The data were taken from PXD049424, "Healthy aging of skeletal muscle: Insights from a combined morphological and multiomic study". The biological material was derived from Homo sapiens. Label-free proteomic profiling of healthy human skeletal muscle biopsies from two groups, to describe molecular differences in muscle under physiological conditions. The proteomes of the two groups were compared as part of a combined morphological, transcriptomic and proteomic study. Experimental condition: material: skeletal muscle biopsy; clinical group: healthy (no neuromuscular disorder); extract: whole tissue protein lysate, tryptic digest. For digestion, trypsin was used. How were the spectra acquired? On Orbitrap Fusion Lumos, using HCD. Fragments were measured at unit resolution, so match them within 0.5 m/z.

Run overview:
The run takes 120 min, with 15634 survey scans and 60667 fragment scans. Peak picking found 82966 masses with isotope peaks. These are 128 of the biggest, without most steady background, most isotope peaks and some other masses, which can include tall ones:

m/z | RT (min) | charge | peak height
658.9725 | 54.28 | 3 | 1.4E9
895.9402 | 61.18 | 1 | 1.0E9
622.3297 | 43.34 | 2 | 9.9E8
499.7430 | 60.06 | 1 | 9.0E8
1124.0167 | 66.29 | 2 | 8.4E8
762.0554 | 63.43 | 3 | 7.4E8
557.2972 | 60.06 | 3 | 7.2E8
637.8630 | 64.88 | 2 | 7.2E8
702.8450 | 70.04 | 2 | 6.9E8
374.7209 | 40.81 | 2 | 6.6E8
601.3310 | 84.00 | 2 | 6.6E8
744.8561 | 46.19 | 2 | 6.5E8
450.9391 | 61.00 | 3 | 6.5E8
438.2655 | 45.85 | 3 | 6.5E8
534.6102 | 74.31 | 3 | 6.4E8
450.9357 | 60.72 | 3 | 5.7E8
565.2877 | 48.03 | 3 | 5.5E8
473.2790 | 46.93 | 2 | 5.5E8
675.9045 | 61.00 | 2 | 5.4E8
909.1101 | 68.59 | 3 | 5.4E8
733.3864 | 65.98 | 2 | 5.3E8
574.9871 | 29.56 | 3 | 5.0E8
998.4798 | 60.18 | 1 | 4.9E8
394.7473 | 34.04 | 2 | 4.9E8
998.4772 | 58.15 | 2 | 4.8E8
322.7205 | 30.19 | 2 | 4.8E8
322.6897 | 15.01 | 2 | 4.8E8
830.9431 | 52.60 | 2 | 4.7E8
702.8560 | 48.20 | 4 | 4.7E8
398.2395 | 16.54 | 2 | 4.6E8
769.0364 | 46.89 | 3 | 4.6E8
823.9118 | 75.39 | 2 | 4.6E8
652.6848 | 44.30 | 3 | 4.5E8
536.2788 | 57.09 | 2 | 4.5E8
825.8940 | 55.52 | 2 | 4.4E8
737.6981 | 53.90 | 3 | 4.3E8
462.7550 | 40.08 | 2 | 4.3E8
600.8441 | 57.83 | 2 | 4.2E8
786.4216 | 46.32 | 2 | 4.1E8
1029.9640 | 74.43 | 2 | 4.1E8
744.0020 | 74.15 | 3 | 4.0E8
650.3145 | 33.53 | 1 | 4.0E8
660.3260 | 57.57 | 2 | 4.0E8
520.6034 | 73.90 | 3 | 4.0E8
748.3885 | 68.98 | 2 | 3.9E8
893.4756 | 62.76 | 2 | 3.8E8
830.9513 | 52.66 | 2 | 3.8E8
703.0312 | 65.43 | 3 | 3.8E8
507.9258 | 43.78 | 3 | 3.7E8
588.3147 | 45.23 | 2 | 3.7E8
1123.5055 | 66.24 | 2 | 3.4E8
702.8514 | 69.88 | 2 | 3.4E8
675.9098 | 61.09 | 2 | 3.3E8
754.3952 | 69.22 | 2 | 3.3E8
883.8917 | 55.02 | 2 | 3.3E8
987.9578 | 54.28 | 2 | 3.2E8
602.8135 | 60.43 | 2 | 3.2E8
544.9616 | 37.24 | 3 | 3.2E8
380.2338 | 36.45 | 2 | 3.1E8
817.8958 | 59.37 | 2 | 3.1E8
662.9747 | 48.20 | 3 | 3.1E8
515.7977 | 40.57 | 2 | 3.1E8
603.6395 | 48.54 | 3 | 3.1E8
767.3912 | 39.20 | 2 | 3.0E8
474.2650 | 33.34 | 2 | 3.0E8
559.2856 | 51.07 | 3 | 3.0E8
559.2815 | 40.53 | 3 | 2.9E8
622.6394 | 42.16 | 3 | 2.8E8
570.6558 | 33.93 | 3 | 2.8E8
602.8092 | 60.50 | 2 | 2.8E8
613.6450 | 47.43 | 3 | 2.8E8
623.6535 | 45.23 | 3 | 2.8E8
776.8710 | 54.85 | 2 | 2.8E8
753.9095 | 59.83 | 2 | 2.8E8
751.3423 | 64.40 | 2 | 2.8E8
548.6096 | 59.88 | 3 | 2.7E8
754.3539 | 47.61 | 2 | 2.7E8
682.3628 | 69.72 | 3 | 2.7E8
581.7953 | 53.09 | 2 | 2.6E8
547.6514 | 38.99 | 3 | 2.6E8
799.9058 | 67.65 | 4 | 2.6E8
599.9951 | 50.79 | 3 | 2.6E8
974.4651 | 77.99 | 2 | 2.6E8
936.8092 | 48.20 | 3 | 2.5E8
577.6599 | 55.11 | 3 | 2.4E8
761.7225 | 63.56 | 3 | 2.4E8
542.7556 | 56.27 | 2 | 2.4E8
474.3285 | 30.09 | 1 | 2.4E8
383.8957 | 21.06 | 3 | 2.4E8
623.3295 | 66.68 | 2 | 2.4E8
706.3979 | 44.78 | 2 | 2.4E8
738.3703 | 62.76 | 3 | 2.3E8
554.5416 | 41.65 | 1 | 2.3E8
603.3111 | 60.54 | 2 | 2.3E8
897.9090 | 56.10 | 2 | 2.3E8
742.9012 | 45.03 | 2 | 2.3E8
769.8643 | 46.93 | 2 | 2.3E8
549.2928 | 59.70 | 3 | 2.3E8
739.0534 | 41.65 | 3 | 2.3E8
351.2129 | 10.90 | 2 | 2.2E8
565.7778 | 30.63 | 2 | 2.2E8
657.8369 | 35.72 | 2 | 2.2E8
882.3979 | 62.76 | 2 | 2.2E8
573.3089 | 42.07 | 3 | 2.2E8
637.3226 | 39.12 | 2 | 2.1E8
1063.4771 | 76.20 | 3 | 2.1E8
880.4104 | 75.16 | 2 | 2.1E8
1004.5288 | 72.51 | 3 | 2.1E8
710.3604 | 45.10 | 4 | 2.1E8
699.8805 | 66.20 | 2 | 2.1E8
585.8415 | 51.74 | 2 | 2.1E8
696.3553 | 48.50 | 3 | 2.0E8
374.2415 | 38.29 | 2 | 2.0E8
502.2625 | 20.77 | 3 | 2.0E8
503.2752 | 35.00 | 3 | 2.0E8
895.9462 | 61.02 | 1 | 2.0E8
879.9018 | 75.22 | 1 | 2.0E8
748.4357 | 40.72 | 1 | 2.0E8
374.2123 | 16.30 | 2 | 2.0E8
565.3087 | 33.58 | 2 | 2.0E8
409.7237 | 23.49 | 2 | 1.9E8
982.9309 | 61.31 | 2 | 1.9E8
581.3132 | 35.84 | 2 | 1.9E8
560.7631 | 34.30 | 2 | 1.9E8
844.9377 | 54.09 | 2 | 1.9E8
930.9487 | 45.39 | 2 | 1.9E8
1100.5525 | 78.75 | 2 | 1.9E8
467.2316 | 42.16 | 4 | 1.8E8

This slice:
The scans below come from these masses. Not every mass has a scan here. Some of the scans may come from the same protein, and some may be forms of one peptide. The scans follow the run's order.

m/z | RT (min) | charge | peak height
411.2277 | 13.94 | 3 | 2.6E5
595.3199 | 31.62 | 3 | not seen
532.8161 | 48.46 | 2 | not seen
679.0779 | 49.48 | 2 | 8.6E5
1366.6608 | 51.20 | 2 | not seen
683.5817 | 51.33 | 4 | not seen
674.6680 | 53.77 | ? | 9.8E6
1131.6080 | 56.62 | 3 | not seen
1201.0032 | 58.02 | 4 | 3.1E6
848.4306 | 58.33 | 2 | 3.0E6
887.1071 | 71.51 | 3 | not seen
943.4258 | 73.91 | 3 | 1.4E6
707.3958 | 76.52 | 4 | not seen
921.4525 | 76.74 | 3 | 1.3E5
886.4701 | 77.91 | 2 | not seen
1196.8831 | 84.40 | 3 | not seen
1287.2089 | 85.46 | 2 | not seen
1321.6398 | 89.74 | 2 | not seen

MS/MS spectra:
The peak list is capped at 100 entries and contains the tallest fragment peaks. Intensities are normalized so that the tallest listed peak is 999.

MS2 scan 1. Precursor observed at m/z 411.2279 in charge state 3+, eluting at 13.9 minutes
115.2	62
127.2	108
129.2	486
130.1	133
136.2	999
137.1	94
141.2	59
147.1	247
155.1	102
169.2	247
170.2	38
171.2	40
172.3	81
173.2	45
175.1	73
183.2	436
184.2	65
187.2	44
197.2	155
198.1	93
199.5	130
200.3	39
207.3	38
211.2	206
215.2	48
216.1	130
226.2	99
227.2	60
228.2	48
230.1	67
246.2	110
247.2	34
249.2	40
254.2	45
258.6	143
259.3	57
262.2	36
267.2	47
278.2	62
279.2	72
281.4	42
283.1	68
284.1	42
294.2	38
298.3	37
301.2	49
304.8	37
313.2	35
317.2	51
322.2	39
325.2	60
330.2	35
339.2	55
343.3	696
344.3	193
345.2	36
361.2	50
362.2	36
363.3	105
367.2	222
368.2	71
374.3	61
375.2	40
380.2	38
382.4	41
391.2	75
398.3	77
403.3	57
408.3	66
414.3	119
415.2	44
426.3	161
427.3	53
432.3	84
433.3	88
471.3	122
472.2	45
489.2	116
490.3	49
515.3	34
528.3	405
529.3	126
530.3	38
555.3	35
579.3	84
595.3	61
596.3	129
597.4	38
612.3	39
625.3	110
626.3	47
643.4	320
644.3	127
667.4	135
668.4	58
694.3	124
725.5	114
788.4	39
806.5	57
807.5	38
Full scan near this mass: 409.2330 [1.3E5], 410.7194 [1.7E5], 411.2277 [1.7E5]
Peak identities: 136.2 is imm(Y); 343.3 is y(3); 129.2 is y(1)-H2O; 528.3 is y(6); 643.4 is y(7); 147.1 is y(1); 426.3 is b(4); 216.1 is b(2); 644.3 is y(7) 13C; 529.3 is y(6) 13C; 471.3 is y(5); 414.3 is y(4); 246.2 is y(2); 625.3 is y(7)-H2O; 172.3 is y(3)(2+); 408.3 is b(4)-H2O; 325.2 is y(3)-H2O; 806.5 is y(8); 427.3 is b(4) 13C; 472.2 is y(5) 13C; 415.2 is y(4) 13C; 322.2 is y(7)(2+); 807.5 is y(8) 13C; 313.2 is b(3)
Rank 1: SKPIYDGGAPVK
Posterior probability: 99%
Not ruled out: none
Source protein: Titin (TTN, Q8WZ42)

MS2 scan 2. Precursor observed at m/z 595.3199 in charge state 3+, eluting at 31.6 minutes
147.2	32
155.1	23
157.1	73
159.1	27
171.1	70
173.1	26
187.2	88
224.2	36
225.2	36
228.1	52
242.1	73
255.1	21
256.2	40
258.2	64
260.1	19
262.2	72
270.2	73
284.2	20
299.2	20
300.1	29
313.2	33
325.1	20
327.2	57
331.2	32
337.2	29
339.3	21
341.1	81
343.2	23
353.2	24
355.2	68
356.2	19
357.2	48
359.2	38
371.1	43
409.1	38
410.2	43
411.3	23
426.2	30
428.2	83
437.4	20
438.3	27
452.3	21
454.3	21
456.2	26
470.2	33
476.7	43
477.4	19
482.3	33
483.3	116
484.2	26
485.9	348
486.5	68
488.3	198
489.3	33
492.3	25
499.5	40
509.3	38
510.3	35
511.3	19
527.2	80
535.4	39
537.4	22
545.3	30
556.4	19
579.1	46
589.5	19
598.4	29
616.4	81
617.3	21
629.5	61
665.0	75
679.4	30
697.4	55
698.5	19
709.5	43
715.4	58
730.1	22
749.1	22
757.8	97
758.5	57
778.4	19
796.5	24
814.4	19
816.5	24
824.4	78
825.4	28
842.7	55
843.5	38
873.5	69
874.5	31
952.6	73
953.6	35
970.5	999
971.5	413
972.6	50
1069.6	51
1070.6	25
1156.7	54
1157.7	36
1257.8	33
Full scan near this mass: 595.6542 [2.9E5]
Peak identities: 970.5 is y(9); 971.5 is y(9) 13C; 485.9 is y(9)(2+); 488.3 is y(4); 757.8 is y(15)(2+); 187.2 is y(3)-H2O(2+); 428.2 is a(5); 616.4 is y(5); 527.2 is b(6); 665.0 is y(13)(2+); 270.2 is b(3); 157.1 is b(2); 262.2 is y(2); 873.5 is y(8); 629.5 is y(12)(2+); 327.2 is b(4); 1156.7 is y(11); 509.3 is b(6)-H2O; 1157.7 is y(11) 13C; 489.3 is y(4) 13C; 1257.8 is y(12); 470.2 is y(4)-H2O; 147.2 is y(1); 874.5 is y(8) 13C; 598.4 is y(5)-H2O; 438.3 is b(5)-H2O; 796.5 is b(9)-H2O; 816.5 is y(7); 617.3 is y(5) 13C; 814.4 is b(9)
Rank 1: VGLGEATSVPGTVKPEDK
Posterior probability: 99%
Not ruled out: none
Source protein: Titin (TTN, Q8WZ42)

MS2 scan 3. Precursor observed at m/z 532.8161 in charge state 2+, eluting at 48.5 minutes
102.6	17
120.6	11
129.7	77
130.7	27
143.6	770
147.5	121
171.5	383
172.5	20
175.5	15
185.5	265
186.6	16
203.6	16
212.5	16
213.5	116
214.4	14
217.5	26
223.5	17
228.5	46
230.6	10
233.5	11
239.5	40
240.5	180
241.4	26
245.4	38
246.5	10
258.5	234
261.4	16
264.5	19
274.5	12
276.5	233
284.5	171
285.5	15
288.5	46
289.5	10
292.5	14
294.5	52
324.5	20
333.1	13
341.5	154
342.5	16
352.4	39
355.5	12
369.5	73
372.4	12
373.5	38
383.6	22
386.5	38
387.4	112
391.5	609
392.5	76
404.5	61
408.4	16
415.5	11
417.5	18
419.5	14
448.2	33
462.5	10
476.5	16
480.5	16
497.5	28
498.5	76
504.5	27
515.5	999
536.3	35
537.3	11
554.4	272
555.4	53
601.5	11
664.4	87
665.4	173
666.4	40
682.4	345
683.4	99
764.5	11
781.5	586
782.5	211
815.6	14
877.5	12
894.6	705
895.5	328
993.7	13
Peak identities: 894.6 is y(7); 391.5 is y(3); 781.5 is y(6); 171.5 is b(2); 682.4 is y(5); 895.5 is y(7) 13C; 554.4 is y(4); 276.5 is y(2)-H2O; 782.5 is y(6) 13C; 665.4 is y(5)-NH3; 284.5 is b(3); 147.5 is y(1); 683.4 is y(5) 13C; 664.4 is y(5)-H2O; 392.5 is y(3) 13C; 555.4 is y(4) 13C; 294.5 is y(2); 666.4 is y(5)-NH3 13C; 373.5 is y(3)-H2O; 448.2 is y(7)(2+); 497.5 is y(8)(2+); 383.6 is b(4)
Rank 1: AVIVQYPFK
Posterior probability: 90%
Not ruled out: none
Source protein: Titin (TTN, Q8WZ42)

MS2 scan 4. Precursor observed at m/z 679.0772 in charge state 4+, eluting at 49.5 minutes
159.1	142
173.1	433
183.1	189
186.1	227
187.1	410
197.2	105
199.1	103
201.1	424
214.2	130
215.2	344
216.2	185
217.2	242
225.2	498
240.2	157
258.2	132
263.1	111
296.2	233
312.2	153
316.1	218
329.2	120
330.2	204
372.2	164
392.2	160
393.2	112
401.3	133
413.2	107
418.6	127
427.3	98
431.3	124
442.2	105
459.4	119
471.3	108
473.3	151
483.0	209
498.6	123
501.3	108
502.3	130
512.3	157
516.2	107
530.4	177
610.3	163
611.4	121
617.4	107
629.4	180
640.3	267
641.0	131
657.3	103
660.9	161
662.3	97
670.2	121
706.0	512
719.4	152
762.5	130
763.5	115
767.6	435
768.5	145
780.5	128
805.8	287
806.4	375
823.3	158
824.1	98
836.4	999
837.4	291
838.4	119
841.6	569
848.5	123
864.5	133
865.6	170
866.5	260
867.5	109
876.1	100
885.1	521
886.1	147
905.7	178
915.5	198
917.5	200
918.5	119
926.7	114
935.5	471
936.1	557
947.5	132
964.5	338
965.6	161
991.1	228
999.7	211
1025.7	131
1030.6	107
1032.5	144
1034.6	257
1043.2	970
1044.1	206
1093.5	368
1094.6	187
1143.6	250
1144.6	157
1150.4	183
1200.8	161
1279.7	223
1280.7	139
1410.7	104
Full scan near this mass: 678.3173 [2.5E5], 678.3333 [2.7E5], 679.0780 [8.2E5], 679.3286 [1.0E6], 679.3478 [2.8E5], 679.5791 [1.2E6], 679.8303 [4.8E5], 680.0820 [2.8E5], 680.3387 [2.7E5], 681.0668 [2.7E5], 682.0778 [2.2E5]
Peak identities: 836.4 is y(8); 1043.2 is y(19)(2+); 841.6 is y(15)(2+); 885.1 is y(16)(2+); 706.0 is y(12)(2+); 935.5 is y(17)(2+); 173.1 is a(2); 201.1 is b(2); 1093.5 is y(10); 964.5 is y(9); 837.4 is y(8) 13C; 805.8 is y(14)(2+); 296.2 is b(3)-H2O; 1279.7 is y(11); 999.7 is y(18)(2+); 483.0 is y(9)(2+); 183.1 is b(2)-H2O; 1094.6 is y(10) 13C; 1150.4 is y(21)(2+); 629.4 is b(6); 530.4 is b(5); 610.3 is y(6); 965.6 is y(9) 13C; 1200.8 is y(22)(2+); 512.3 is b(5)-H2O; 473.3 is y(5); 1032.5 is b(10); 159.1 is imm(W); 1280.7 is y(11) 13C; 762.5 is y(13)(2+); 1410.7 is y(12)
Rank 1: VTLTDVSQTSASLMWEKPEHD(-18.01)GGSR
Posterior probability: 60%
Not ruled out: VTLTDVSQTSASLMWEKPEHDGGS(-18.01)R - 25%
Source protein: Titin (TTN, Q8WZ42)

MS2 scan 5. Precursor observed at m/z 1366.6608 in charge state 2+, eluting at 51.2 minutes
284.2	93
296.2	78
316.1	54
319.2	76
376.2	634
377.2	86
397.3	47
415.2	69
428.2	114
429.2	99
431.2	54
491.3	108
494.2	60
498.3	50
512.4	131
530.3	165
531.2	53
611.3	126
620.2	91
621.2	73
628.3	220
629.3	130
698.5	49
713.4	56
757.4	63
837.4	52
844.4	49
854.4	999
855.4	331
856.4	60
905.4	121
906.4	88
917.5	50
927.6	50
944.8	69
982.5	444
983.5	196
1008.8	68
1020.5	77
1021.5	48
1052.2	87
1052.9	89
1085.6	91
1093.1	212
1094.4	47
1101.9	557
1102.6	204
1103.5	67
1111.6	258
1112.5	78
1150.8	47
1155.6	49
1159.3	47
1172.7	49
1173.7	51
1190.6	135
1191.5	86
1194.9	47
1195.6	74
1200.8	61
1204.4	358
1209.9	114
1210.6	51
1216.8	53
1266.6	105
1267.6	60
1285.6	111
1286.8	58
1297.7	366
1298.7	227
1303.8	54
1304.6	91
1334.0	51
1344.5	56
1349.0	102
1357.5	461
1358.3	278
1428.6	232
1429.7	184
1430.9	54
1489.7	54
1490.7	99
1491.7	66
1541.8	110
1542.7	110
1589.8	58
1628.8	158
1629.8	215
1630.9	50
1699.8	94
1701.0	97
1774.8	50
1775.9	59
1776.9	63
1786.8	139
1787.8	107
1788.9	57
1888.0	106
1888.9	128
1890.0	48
Peak identities: 854.4 is y(8); 376.2 is y(4); 1101.9 is y(20)(2+); 1357.5 is parent-H2O(2+); 982.5 is y(9); 1297.7 is y(11); 855.4 is y(8) 13C; 1111.6 is y(10); 1428.6 is y(12); 1298.7 is y(11) 13C; 628.3 is y(6); 983.5 is y(9) 13C; 1429.7 is y(12) 13C; 530.3 is b(5); 1628.8 is y(14); 1786.8 is y(16); 1190.6 is b(12); 512.4 is b(5)-H2O; 1888.9 is y(17) 13C; 611.3 is y(6)-NH3 or b(6)-H2O; 1209.9 is y(22)(2+); 1285.6 is b(13)-H2O; 1541.8 is y(13); 1542.7 is y(13) 13C; 491.3 is y(5); 1787.8 is y(16) 13C; 1888.0 is y(17); 1701.0 is y(15) 13C; 1699.8 is y(15); 1085.6 is b(11)-H2O; 1052.2 is y(19)(2+); 377.2 is y(4) 13C; 1191.5 is b(12) 13C; 1112.5 is y(10) 13C; 296.2 is b(3)-H2O; 319.2 is y(3); 415.2 is b(4); 1103.5 is b(11); 757.4 is y(7); 1303.8 is b(13); 531.2 is b(5) 13C; 837.4 is y(8)-NH3; 1173.7 is b(12)-NH3; 917.5 is a(9); 927.6 is b(9)-H2O; 698.5 is b(7)-H2O; 1172.7 is b(12)-H2O; 844.4 is b(8); 1159.3 is y(21)(2+); 397.3 is b(4)-H2O
Rank 1: VTLTDVSQTSASLMWEKPEHDGGSR isolated at M+1
Posterior probability: 99%
Not ruled out: none
Source protein: Titin (TTN, Q8WZ42)

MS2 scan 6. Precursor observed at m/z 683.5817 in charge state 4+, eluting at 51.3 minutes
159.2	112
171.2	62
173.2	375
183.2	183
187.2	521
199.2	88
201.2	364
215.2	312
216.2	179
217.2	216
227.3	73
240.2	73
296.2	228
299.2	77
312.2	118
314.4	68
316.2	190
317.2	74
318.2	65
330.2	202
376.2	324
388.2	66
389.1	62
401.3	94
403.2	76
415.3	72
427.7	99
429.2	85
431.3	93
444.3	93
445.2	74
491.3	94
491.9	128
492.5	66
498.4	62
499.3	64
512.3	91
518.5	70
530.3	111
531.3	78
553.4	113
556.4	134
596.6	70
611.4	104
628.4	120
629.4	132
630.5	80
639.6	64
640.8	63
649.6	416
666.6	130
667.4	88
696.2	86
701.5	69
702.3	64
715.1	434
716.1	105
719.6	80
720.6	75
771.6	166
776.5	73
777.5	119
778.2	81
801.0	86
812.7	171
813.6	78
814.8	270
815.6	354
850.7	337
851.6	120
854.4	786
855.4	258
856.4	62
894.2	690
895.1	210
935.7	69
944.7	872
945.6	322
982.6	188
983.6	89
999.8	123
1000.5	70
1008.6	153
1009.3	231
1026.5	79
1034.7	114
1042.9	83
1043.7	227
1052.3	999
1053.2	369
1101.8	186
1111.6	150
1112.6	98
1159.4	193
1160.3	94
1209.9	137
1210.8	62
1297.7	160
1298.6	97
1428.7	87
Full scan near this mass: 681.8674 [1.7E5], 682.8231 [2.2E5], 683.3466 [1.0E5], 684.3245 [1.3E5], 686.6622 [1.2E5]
Peak identities: 1052.3 is y(19)(2+); 944.7 is y(17)(2+); 854.4 is y(8); 894.2 is y(16)(2+); 715.1 is y(12)(2+); 649.6 is y(11)(2+); 173.2 is a(2); 201.2 is b(2); 850.7 is y(15)(2+); 376.2 is y(4); 814.8 is y(14)(2+); 855.4 is y(8) 13C; 296.2 is b(3)-H2O; 1159.4 is y(21)(2+); 982.6 is y(9); 1101.8 is y(20)(2+); 183.2 is b(2)-H2O; 771.6 is y(13)(2+); 1297.7 is y(11); 1008.6 is y(18)(2+); 1111.6 is y(10); 1209.9 is y(22)(2+); 556.4 is y(10)(2+); 629.4 is b(6); 491.9 is y(9)(2+); 628.4 is y(6); 159.2 is imm(W); 530.3 is b(5); 611.4 is b(6)-H2O or y(6)-NH3; 1112.6 is y(10) 13C; 1298.6 is y(11) 13C; 491.3 is y(5); 512.3 is b(5)-H2O; 983.6 is y(9) 13C; 1428.7 is y(12); 415.3 is b(4); 935.7 is y(17)-H2O(2+); 314.4 is b(3)
Rank 1: VTLTDVSQTSASLMWEKPEHDGGSR
Posterior probability: 99%
Not ruled out: none
Source protein: Titin (TTN, Q8WZ42)

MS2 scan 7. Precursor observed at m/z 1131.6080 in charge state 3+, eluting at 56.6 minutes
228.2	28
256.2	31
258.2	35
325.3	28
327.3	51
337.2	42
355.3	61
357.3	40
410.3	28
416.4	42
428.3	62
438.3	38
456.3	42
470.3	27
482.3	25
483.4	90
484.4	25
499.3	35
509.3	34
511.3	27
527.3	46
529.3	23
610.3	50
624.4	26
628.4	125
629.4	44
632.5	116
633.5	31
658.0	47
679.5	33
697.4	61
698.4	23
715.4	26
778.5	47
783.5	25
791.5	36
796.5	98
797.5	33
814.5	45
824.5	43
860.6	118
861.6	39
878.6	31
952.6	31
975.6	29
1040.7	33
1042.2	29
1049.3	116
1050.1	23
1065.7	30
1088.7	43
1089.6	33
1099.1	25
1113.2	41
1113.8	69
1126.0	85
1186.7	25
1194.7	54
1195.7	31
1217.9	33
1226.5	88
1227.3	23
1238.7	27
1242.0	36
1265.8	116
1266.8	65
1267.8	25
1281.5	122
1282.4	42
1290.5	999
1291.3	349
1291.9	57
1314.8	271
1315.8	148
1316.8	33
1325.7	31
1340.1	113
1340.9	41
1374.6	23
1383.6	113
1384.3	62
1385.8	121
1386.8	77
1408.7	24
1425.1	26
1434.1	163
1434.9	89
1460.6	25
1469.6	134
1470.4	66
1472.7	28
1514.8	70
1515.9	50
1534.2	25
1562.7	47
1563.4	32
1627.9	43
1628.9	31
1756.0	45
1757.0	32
Relative to scan 2, this peptide measures about 1608.86 Da heavier. The peaks in common include that scan's b(4) and b(9). Moved by the same mass, divided by the ion's charge: that scan's y(1) to 1756.0 (y(15) here), y(9)(2+) to 1290.5 (y(23)(2+) here), y(12)(2+) to 1434.1 (y(26)(2+) here), y(13)(2+) to 1469.6 (y(27)(2+) here).
Peak identities: 1290.5 is y(23)(2+); 1314.8 is y(11); 1434.1 is y(26)(2+); 1315.8 is y(11) 13C; 1469.6 is y(27)(2+); 628.4 is b(7); 1281.5 is y(23)-H2O(2+); 1385.8 is y(12); 860.6 is y(7); 632.5 is y(5); 1049.3 is y(18)(2+); 1340.1 is y(24)(2+); 1383.6 is y(25)(2+); 796.5 is b(9)-H2O; 1126.0 is parent-H2O(3+); 1386.8 is y(12) 13C; 1514.8 is y(13); 327.3 is b(4); 1515.9 is y(13) 13C; 814.5 is b(9); 1756.0 is y(15); 629.4 is b(7) 13C; 1627.9 is y(14); 416.4 is y(3); 456.3 is b(5); 1113.2 is y(19)(2+); 861.6 is y(7) 13C; 438.3 is b(5)-H2O; 1242.0 is y(22)(2+); 1217.9 is y(10); 797.5 is b(9)-H2O 13C; 1757.0 is y(15) 13C; 633.5 is y(5) 13C; 1628.9 is y(14) 13C; 975.6 is y(8); 715.4 is b(8)
Rank 1: VGLGEATSVPGTVKPEDKLEAPELDLDSELRK
Posterior probability: 90%
Not ruled out: none
Source protein: Titin (TTN, Q8WZ42)

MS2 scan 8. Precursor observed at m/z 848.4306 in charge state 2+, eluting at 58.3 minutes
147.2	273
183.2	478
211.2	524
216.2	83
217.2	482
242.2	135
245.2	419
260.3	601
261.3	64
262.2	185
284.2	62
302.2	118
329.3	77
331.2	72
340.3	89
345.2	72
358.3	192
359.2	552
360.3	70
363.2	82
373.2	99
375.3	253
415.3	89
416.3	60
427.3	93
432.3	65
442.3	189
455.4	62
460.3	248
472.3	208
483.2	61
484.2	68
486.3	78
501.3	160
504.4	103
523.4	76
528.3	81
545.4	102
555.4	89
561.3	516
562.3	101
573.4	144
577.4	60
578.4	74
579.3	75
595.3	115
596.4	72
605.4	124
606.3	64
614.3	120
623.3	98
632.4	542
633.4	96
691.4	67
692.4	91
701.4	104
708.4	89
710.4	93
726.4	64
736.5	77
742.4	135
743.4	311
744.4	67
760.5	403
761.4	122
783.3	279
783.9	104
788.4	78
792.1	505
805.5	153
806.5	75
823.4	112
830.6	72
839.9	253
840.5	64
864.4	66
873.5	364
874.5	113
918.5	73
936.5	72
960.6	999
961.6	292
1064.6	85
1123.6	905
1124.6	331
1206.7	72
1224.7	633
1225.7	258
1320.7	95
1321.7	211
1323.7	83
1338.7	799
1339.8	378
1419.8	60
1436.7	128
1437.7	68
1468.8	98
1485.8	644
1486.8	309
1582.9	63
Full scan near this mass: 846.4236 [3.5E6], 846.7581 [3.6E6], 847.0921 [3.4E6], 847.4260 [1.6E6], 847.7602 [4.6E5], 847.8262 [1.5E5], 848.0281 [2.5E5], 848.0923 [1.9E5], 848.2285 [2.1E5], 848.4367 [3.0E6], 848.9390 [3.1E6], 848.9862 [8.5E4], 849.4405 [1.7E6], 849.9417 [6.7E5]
Peak identities: 960.6 is y(9); 1123.6 is y(10); 1338.7 is y(12); 1485.8 is y(13); 1224.7 is y(11); 260.3 is y(2); 632.4 is y(6); 211.2 is b(2); 561.3 is y(5); 792.1 is y(14)(2+); 183.2 is a(2); 760.5 is y(7); 1339.8 is y(12) 13C; 873.5 is y(8); 1124.6 is y(10) 13C; 743.4 is y(13)(2+); 1486.8 is y(13) 13C; 961.6 is y(9) 13C; 147.2 is y(1); 1225.7 is y(11) 13C; 375.3 is y(3); 1321.7 is b(12); 472.3 is b(4); 358.3 is b(3); 805.5 is b(7)-H2O; 573.4 is b(5); 742.4 is y(7)-H2O; 242.2 is y(2)-H2O; 1436.7 is b(13); 761.4 is y(7) 13C; 614.3 is y(6)-H2O; 874.5 is y(8) 13C; 823.4 is b(7); 504.4 is y(4); 545.4 is a(5); 562.3 is y(5) 13C; 1468.8 is y(13)-NH3; 633.4 is y(6) 13C; 1320.7 is y(12)-H2O; 340.3 is b(3)-H2O; 708.4 is a(6); 555.4 is b(5)-H2O; 1064.6 is b(9); 486.3 is y(4)-H2O; 736.5 is b(6); 918.5 is b(8)-H2O; 1206.7 is y(11)-H2O; 936.5 is b(8); 1437.7 is b(13) 13C; 1582.9 is y(14); 455.4 is b(4)-NH3; 1419.8 is b(13)-NH3
Rank 1: LPFNTYSIQAGEDLK
Posterior probability: 99%
Not ruled out: none
Source protein: Titin (TTN, Q8WZ42)

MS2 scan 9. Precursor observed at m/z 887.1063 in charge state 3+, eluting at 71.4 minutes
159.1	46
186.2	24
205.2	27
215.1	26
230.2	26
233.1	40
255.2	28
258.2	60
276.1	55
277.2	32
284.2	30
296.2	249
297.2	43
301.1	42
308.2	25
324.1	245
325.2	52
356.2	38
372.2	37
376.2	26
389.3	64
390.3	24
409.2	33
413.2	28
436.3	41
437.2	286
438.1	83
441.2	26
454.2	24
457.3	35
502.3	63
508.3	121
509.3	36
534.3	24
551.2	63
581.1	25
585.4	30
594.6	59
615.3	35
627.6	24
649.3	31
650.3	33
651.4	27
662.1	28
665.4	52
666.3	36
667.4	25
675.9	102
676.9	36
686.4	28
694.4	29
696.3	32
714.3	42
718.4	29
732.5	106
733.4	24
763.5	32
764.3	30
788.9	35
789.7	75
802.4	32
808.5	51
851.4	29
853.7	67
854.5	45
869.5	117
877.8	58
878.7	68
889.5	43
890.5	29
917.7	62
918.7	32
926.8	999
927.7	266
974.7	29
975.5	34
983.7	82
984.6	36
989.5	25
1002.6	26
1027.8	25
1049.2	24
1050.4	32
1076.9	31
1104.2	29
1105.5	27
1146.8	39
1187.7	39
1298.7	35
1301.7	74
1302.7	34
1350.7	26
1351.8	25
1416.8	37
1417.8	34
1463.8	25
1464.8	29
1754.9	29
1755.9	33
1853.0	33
Peak identities: 926.8 is y(17)(2+); 437.2 is b(3); 296.2 is a(2); 324.1 is b(2); 508.3 is b(4); 438.1 is b(3) 13C; 983.7 is y(18)(2+); 1301.7 is y(12); 389.3 is y(3); 502.3 is y(4); 258.2 is y(2)-H2O; 276.1 is y(2); 665.4 is y(5); 808.5 is b(6); 159.1 is imm(W); 889.5 is y(7); 1187.7 is y(10); 1416.8 is y(13); 372.2 is y(3)-NH3; 509.3 is b(4) 13C; 1302.7 is y(12) 13C; 1417.8 is y(13) 13C; 1755.9 is y(16) 13C; 409.2 is a(3); 802.4 is y(6); 1754.9 is y(16); 890.5 is y(7) 13C; 694.4 is b(5)
Rank 1: C(+57.02)YLAWNPPLQDGGANISHYIIEK
Posterior probability: 99%
Not ruled out: none
Source protein: Titin (TTN, Q8WZ42)

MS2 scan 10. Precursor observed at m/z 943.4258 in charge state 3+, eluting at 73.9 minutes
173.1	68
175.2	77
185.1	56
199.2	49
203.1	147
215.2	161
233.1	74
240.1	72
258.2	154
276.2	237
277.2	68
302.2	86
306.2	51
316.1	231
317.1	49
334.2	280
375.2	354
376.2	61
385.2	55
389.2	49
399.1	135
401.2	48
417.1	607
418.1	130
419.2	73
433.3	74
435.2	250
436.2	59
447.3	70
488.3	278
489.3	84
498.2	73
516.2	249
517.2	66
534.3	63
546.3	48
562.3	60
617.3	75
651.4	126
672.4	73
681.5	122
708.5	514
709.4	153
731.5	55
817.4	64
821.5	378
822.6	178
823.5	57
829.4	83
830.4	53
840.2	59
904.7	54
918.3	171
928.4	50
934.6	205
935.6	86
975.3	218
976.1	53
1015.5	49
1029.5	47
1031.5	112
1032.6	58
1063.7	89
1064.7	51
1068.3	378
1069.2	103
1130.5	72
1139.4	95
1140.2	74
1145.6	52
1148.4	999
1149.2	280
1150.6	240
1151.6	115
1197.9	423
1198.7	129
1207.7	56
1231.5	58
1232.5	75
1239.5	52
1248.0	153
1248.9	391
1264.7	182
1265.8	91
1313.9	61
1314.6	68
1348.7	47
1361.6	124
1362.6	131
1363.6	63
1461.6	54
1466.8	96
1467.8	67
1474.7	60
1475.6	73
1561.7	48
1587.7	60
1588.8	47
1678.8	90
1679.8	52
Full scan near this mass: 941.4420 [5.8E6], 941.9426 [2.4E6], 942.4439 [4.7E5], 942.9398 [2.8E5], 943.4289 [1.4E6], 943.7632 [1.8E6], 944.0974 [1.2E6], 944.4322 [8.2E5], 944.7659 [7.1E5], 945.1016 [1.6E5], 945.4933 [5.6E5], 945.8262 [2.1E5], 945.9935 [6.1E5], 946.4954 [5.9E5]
Peak identities: 1148.4 is y(20)(2+); 417.1 is b(4)-H2O; 708.5 is y(6); 1197.9 is y(21)(2+); 821.5 is y(7); 1068.3 is y(19)(2+); 375.2 is y(3); 334.2 is b(3); 488.3 is y(4); 435.2 is b(4); 516.2 is b(5)-H2O; 1150.6 is y(10) or b(9); 276.2 is y(2); 316.1 is b(3)-H2O; 975.3 is y(18)(2+); 934.6 is y(8); 1264.7 is y(12); 822.6 is y(7) 13C; 918.3 is y(17)(2+); 258.2 is y(2)-H2O; 709.4 is y(6) 13C; 1248.0 is y(22)(2+); 203.1 is b(2); 1362.6 is b(11); 418.1 is b(4)-H2O 13C; 651.4 is y(5); 681.5 is y(13)-H2O(2+); 1466.8 is y(14); 1265.8 is y(12) 13C; 1678.8 is y(16); 1063.7 is y(9); 935.6 is y(8) 13C; 489.3 is y(4) 13C; 175.2 is a(2); 1467.8 is y(14) 13C; 517.2 is b(5)-H2O 13C; 534.3 is b(5); 1363.6 is b(11) 13C; 376.2 is y(3) 13C; 1313.9 is y(23)(2+); 436.2 is b(4) 13C; 1207.7 is y(11); 185.1 is b(2)-H2O; 1679.8 is y(16) 13C; 1064.7 is y(9) 13C; 306.2 is a(3)
Rank 1: DSMTVC(+57.02)WNRPDSDGGSEIIGYIVEK
Posterior probability: 90%
Not ruled out: none
Source protein: Titin (TTN, Q8WZ42)

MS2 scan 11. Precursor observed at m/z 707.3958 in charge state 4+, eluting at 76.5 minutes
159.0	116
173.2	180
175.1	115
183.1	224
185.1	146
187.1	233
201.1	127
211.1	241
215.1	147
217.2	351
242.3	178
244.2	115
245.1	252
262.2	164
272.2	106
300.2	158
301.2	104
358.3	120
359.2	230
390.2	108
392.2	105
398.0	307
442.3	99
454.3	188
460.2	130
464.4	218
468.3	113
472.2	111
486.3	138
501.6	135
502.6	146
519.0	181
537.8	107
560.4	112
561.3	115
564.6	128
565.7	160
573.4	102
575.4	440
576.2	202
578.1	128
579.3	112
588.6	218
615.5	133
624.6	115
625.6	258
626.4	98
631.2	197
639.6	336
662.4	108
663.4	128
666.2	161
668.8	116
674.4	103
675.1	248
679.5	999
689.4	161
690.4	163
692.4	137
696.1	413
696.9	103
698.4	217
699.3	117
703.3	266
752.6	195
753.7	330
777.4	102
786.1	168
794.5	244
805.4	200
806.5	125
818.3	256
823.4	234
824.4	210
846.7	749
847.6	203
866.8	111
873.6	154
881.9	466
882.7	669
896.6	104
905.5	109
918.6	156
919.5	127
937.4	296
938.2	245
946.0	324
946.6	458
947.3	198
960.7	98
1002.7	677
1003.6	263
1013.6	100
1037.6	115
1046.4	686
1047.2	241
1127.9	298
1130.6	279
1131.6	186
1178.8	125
Against scan 8, this peptide measures about 1130.71 Da heavier. Shared peaks include that scan's b(2), b(3), b(4), b(5) and b(7).
Peak identities: 679.5 is y(6)-H2O; 846.7 is y(15)(2+); 1046.4 is y(19)(2+); 1002.7 is y(18)(2+); 881.9 is y(16)(2+); 575.4 is y(10)(2+); 696.1 is y(12)(2+); 639.6 is y(11)(2+); 753.7 is y(13)(2+); 946.0 is y(17)(2+); 398.0 is y(7)(2+); 1127.9 is y(20)(2+); 794.5 is y(7); 211.1 is b(2); 823.4 is b(7); 183.1 is a(2); 805.4 is b(7)-H2O; 454.3 is b(4)-H2O or y(8)(2+); 806.5 is b(7)-H2O 13C; 358.3 is b(3); 175.1 is y(1); 472.2 is b(4); 272.2 is y(2); 573.4 is b(5); 960.7 is b(17)(2+)
Rank 1: LPFNTYSIQAGEDLKIEIPVIGRPR
Posterior probability: 99%
Not ruled out: none
Source protein: Titin (TTN, Q8WZ42)

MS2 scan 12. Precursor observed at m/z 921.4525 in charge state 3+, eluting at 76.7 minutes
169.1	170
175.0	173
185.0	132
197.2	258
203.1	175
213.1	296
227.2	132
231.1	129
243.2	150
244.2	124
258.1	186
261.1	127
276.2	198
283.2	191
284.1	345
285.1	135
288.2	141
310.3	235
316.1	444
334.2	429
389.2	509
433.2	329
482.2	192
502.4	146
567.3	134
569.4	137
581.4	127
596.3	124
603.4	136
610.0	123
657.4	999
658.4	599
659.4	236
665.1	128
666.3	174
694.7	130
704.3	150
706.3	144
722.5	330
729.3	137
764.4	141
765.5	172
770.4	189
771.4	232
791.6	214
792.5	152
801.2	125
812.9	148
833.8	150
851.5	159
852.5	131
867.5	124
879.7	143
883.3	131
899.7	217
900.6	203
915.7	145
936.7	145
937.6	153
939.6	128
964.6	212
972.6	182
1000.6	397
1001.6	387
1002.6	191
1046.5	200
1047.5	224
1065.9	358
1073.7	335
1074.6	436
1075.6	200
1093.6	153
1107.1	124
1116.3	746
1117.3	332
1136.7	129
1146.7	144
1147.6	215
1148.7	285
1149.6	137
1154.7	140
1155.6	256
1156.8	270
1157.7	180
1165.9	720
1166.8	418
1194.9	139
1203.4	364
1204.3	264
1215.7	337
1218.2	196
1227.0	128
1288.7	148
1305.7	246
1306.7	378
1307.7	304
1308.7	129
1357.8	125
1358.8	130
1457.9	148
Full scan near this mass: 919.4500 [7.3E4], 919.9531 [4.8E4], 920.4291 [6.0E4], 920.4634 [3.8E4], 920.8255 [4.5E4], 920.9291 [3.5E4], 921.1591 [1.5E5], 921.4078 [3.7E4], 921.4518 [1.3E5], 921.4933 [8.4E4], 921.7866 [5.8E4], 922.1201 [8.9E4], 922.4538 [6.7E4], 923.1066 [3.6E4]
Peak identities: 1116.3 is y(20)(2+); 1165.9 is y(21)(2+); 389.2 is y(3); 316.1 is b(3)-H2O; 334.2 is b(3); 1065.9 is y(19)(2+); 722.5 is y(6); 433.2 is b(4); 964.6 is y(8); 1046.5 is b(9); 276.2 is y(2); 972.6 is y(18)(2+); 203.1 is b(2); 175.0 is a(2); 851.5 is y(7); 1093.6 is y(9); 502.4 is y(4); 915.7 is parent-H2O(3+); 185.0 is b(2)-H2O; 1358.8 is b(12) 13C; 1357.8 is b(12)
Rank 1: DSMVVTWARPVDD(-18.01)GGTEIEGYILEK
Posterior probability: 45%
Not ruled out: DSMVVTWARPVD(-18.01)DGGTEIEGYILEK - 25%; DSMVVTWARPVDDGGT(-18.01)EIEGYILEK - 15%
Source protein: Titin (TTN, Q8WZ42)

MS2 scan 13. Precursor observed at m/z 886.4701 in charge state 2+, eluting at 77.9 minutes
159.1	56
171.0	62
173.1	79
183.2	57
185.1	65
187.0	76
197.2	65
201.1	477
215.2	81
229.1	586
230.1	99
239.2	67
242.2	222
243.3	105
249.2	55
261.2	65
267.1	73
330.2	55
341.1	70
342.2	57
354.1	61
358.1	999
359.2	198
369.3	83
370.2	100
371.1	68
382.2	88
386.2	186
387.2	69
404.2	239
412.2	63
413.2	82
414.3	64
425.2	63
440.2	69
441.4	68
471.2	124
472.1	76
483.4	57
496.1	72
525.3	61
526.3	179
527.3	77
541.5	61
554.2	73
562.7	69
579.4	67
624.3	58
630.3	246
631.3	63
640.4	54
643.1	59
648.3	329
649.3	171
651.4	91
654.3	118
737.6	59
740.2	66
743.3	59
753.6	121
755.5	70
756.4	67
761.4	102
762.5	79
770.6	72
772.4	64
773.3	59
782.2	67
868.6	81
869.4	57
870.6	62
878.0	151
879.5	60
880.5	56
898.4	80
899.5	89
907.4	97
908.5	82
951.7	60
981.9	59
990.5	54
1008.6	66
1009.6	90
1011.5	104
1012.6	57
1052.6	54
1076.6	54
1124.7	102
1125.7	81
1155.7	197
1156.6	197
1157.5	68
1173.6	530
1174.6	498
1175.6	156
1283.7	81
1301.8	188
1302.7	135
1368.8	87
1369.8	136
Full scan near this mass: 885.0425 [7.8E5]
Peak identities: 358.1 is b(3); 229.1 is b(2); 1173.6 is y(10); 1174.6 is y(10) 13C; 201.1 is a(2); 648.3 is y(5); 630.3 is y(5)-H2O; 404.2 is y(3); 359.2 is b(3) 13C; 1301.8 is y(11); 386.2 is y(3)-H2O; 649.3 is y(5) 13C; 1302.7 is y(11) 13C; 471.2 is b(4); 753.6 is b(13)(2+); 1011.5 is b(9); 761.4 is y(6); 1124.7 is b(10); 651.4 is y(11)(2+); 1368.8 is b(12); 1283.7 is y(11)-H2O; 1125.7 is b(10) 13C; 267.1 is y(2); 755.5 is a(7); 387.2 is y(3)-H2O 13C; 772.4 is y(13)(2+); 743.3 is y(6)-H2O; 1012.6 is b(9) 13C; 330.2 is a(3); 1076.6 is y(9)
Rank 1: DIEIKPSVELPFHTF
Posterior probability: 99%
Not ruled out: none
Source protein: Titin (TTN, Q8WZ42)

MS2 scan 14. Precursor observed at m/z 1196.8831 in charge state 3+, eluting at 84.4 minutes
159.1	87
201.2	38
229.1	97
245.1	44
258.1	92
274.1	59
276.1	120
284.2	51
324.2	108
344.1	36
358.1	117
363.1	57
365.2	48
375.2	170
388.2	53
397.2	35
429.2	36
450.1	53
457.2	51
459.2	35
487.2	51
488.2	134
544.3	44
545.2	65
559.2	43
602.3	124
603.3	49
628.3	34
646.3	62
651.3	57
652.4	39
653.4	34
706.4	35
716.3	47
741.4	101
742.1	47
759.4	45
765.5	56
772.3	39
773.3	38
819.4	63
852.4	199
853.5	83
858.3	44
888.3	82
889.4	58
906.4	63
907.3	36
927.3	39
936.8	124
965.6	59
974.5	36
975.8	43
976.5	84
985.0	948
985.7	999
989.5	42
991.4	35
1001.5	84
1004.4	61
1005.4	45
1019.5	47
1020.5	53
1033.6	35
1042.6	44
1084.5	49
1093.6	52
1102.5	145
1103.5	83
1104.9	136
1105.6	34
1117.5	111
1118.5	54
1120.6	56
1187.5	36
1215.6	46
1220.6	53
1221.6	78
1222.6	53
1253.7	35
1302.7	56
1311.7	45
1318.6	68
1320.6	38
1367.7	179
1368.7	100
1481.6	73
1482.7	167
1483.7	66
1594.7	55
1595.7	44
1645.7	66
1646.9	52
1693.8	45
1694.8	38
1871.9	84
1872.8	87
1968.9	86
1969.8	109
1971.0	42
Peak identities: 985.0 is y(17)(2+); 852.4 is y(7); 1367.7 is y(12); 375.2 is y(3); 1482.7 is y(13); 1102.5 is b(10)-H2O or b(19)-H2O(2+); 488.2 is y(4); 936.8 is y(16)(2+); 276.1 is y(2); 358.1 is b(3); 1969.8 is y(17) 13C; 1368.7 is y(12) 13C; 229.1 is b(2); 258.1 is y(2)-H2O; 1872.8 is y(16) 13C; 159.1 is imm(W); 1968.9 is y(17); 1001.5 is b(9)-H2O; 1871.9 is y(16); 853.5 is y(7) 13C; 888.3 is b(8)-H2O or y(15)(2+); 1483.7 is y(13) 13C; 1645.7 is y(14); 819.4 is b(7); 906.4 is b(8); 965.6 is y(8); 651.3 is y(5); 765.5 is y(6); 1120.6 is b(10); 1093.6 is y(9); 1646.9 is y(14) 13C; 457.2 is b(4); 1019.5 is b(9); 1215.6 is b(11)-H2O; 544.3 is b(5); 201.2 is a(2); 1320.6 is b(12); 907.3 is b(8) 13C; 991.4 is a(9); 1253.7 is y(10)
Rank 1: IDEVSC(+57.02)DSITISWNPPEYDGGC(+57.02)QISNYIVEK
Posterior probability: 99%
Not ruled out: none
Source protein: Titin (TTN, Q8WZ42)

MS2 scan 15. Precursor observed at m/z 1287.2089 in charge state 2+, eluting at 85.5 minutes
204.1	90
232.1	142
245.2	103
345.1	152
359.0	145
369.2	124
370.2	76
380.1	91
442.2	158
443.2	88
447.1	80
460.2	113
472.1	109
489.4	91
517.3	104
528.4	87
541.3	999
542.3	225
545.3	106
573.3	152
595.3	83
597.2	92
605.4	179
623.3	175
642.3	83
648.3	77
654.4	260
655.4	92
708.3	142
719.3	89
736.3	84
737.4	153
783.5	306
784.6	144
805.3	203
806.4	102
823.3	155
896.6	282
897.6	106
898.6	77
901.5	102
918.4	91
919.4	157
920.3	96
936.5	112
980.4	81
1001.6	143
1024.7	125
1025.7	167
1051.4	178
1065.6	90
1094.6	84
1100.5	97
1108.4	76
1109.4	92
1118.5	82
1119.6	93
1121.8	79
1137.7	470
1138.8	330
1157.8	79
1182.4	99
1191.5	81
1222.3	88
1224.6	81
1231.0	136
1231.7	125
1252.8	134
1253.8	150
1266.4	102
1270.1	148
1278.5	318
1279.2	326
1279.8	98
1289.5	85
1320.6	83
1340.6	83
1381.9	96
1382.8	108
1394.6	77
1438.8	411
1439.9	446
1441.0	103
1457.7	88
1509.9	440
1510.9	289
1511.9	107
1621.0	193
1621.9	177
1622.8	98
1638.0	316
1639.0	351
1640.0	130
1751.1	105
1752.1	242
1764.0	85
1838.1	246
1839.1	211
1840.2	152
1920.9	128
Against scan 11, this peptide measures about 253.15 Da lighter. Recurring here: that scan's b(4), b(5) and b(7). Shifted by that mass: that scan's y(7) to 541.3 (y(5) here).
Peak identities: 541.3 is y(5); 1137.7 is y(10); 1439.9 is y(13) 13C; 1509.9 is y(14); 1438.8 is y(13); 1639.0 is y(15) 13C; 1138.8 is y(10) 13C; 1279.2 is parent-NH3(2+); 1278.5 is parent-H2O(2+); 1638.0 is y(15); 783.5 is y(7); 1510.9 is y(14) 13C; 896.6 is y(8); 654.4 is y(6); 1838.1 is y(17); 542.3 is y(5) 13C; 1839.1 is y(17) 13C; 919.4 is b(8)-NH3; 823.3 is b(7); 345.1 is y(3); 573.3 is b(5); 784.6 is y(7) 13C; 232.1 is y(2); 1252.8 is y(11); 1024.7 is y(9); 936.5 is b(8); 472.1 is b(4); 545.3 is a(5); 897.6 is y(8) 13C; 1751.1 is y(16); 1182.4 is y(21)(2+); 920.3 is b(8)-NH3 13C; 1381.9 is y(12); 655.4 is y(6) 13C; 918.4 is b(8)-H2O; 719.3 is b(6)-NH3; 736.3 is b(6); 1118.5 is b(10)-NH3; 1108.4 is y(20)(2+)
Rank 1: LPFNTYSIQAGEDLKIEIPVIGR
Posterior probability: 99%
Not ruled out: none
Source protein: Titin (TTN, Q8WZ42)

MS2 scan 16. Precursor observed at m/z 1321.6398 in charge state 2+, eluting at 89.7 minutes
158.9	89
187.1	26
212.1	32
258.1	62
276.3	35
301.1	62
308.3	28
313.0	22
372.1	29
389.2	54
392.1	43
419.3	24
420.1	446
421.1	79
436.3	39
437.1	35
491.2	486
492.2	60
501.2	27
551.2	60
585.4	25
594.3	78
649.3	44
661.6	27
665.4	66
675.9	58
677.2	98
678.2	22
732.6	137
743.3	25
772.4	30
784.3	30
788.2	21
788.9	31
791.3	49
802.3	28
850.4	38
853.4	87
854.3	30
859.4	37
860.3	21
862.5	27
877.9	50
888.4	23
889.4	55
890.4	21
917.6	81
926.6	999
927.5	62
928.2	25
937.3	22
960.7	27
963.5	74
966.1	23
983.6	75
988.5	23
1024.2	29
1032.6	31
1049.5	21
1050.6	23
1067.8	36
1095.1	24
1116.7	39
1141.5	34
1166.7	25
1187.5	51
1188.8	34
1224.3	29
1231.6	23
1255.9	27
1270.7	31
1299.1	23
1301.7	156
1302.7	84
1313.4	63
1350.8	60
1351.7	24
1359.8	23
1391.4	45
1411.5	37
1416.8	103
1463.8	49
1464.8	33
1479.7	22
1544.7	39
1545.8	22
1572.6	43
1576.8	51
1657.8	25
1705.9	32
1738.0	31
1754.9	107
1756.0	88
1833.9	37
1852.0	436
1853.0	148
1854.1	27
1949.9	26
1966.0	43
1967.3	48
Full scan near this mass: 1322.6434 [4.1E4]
Relative to scan 9, this peptide measures about 17.03 Da lighter. Shared peaks include that scan's y(6), y(7), y(10), y(12), y(13), y(16), y(17)(2+) and y(18)(2+). Shifted by that mass: that scan's b(3) to 420.1, b(4) to 491.2, b(5) to 677.2, b(6) to 791.3.
Peak identities: 926.6 is y(17)(2+); 491.2 is b(4); 420.1 is b(3); 1852.0 is y(17); 1301.7 is y(12); 1853.0 is y(17) 13C; 1754.9 is y(16); 1416.8 is y(13); 677.2 is b(5); 158.9 is imm(W); 1756.0 is y(16) 13C; 1302.7 is y(12) 13C; 917.6 is y(17)-H2O(2+); 421.1 is b(3) 13C; 983.6 is y(18)(2+); 665.4 is y(5); 258.1 is y(2)-H2O; 492.2 is b(4) 13C; 889.4 is y(7); 389.2 is y(3); 1187.5 is y(10); 877.9 is y(16)(2+); 791.3 is b(6); 649.3 is a(5); 392.1 is a(3); 1966.0 is y(18); 1544.7 is y(14); 1116.7 is y(9); 1833.9 is y(17)-H2O; 276.3 is y(2); 802.3 is y(6); 1949.9 is a(18); 1657.8 is y(15); 888.4 is b(7); 1545.8 is y(14) 13C; 678.2 is b(5) 13C; 890.4 is y(7) 13C
Rank 1: C(+39.99)YLAWNPPLQDGGANISHYIIEK
Posterior probability: 70%
Not ruled out: none
Source protein: Titin (TTN, Q8WZ42), if the peptide is right

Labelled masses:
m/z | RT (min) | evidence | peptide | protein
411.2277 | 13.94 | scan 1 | SKPIYDGGAPVK | TTN
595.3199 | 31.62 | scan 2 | VGLGEATSVPGTVKPEDK | TTN
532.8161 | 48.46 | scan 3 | AVIVQYPFK | TTN
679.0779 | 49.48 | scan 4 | VTLTDVSQTSASLMWEKPEHD(-18.01)GGSR (site uncertain) | TTN
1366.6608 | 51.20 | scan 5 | VTLTDVSQTSASLMWEKPEHDGGSR isolated at M+1 | TTN
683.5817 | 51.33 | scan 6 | VTLTDVSQTSASLMWEKPEHDGGSR | TTN
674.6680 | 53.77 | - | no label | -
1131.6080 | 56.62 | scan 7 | VGLGEATSVPGTVKPEDKLEAPELDLDSELRK | TTN
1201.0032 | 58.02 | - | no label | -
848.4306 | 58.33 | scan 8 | LPFNTYSIQAGEDLK | TTN
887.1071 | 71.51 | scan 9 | C(+57.02)YLAWNPPLQDGGANISHYIIEK | TTN
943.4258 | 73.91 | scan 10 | DSMTVC(+57.02)WNRPDSDGGSEIIGYIVEK | TTN
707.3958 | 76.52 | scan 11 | LPFNTYSIQAGEDLKIEIPVIGRPR | TTN
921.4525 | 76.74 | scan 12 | DSMVVTWARPVDD(-18.01)GGTEIEGYILEK (site uncertain) | TTN
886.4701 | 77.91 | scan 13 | DIEIKPSVELPFHTF | TTN
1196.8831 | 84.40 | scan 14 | IDEVSC(+57.02)DSITISWNPPEYDGGC(+57.02)QISNYIVEK | TTN
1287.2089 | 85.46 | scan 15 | LPFNTYSIQAGEDLKIEIPVIGR | TTN
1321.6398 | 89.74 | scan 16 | C(+39.99)YLAWNPPLQDGGANISHYIIEK (uncertain) | TTN, if the peptide is right

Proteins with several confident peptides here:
- Scans 1, 2, 3, 4, 5, 6, 7, 8, 9, 10, 11, 12, 13, 14 and 15: 13 peptides of Titin (TTN, Q8WZ42). These scans cover residues 24760-24784, 24928-24959, 25146-25170, 25243-25267, 25422-25430, 25746-25768, 25843-25867, 25951-25962, 26317-26331 and 26423-26453 of its 34350 residues. Scan 16 may belong here too.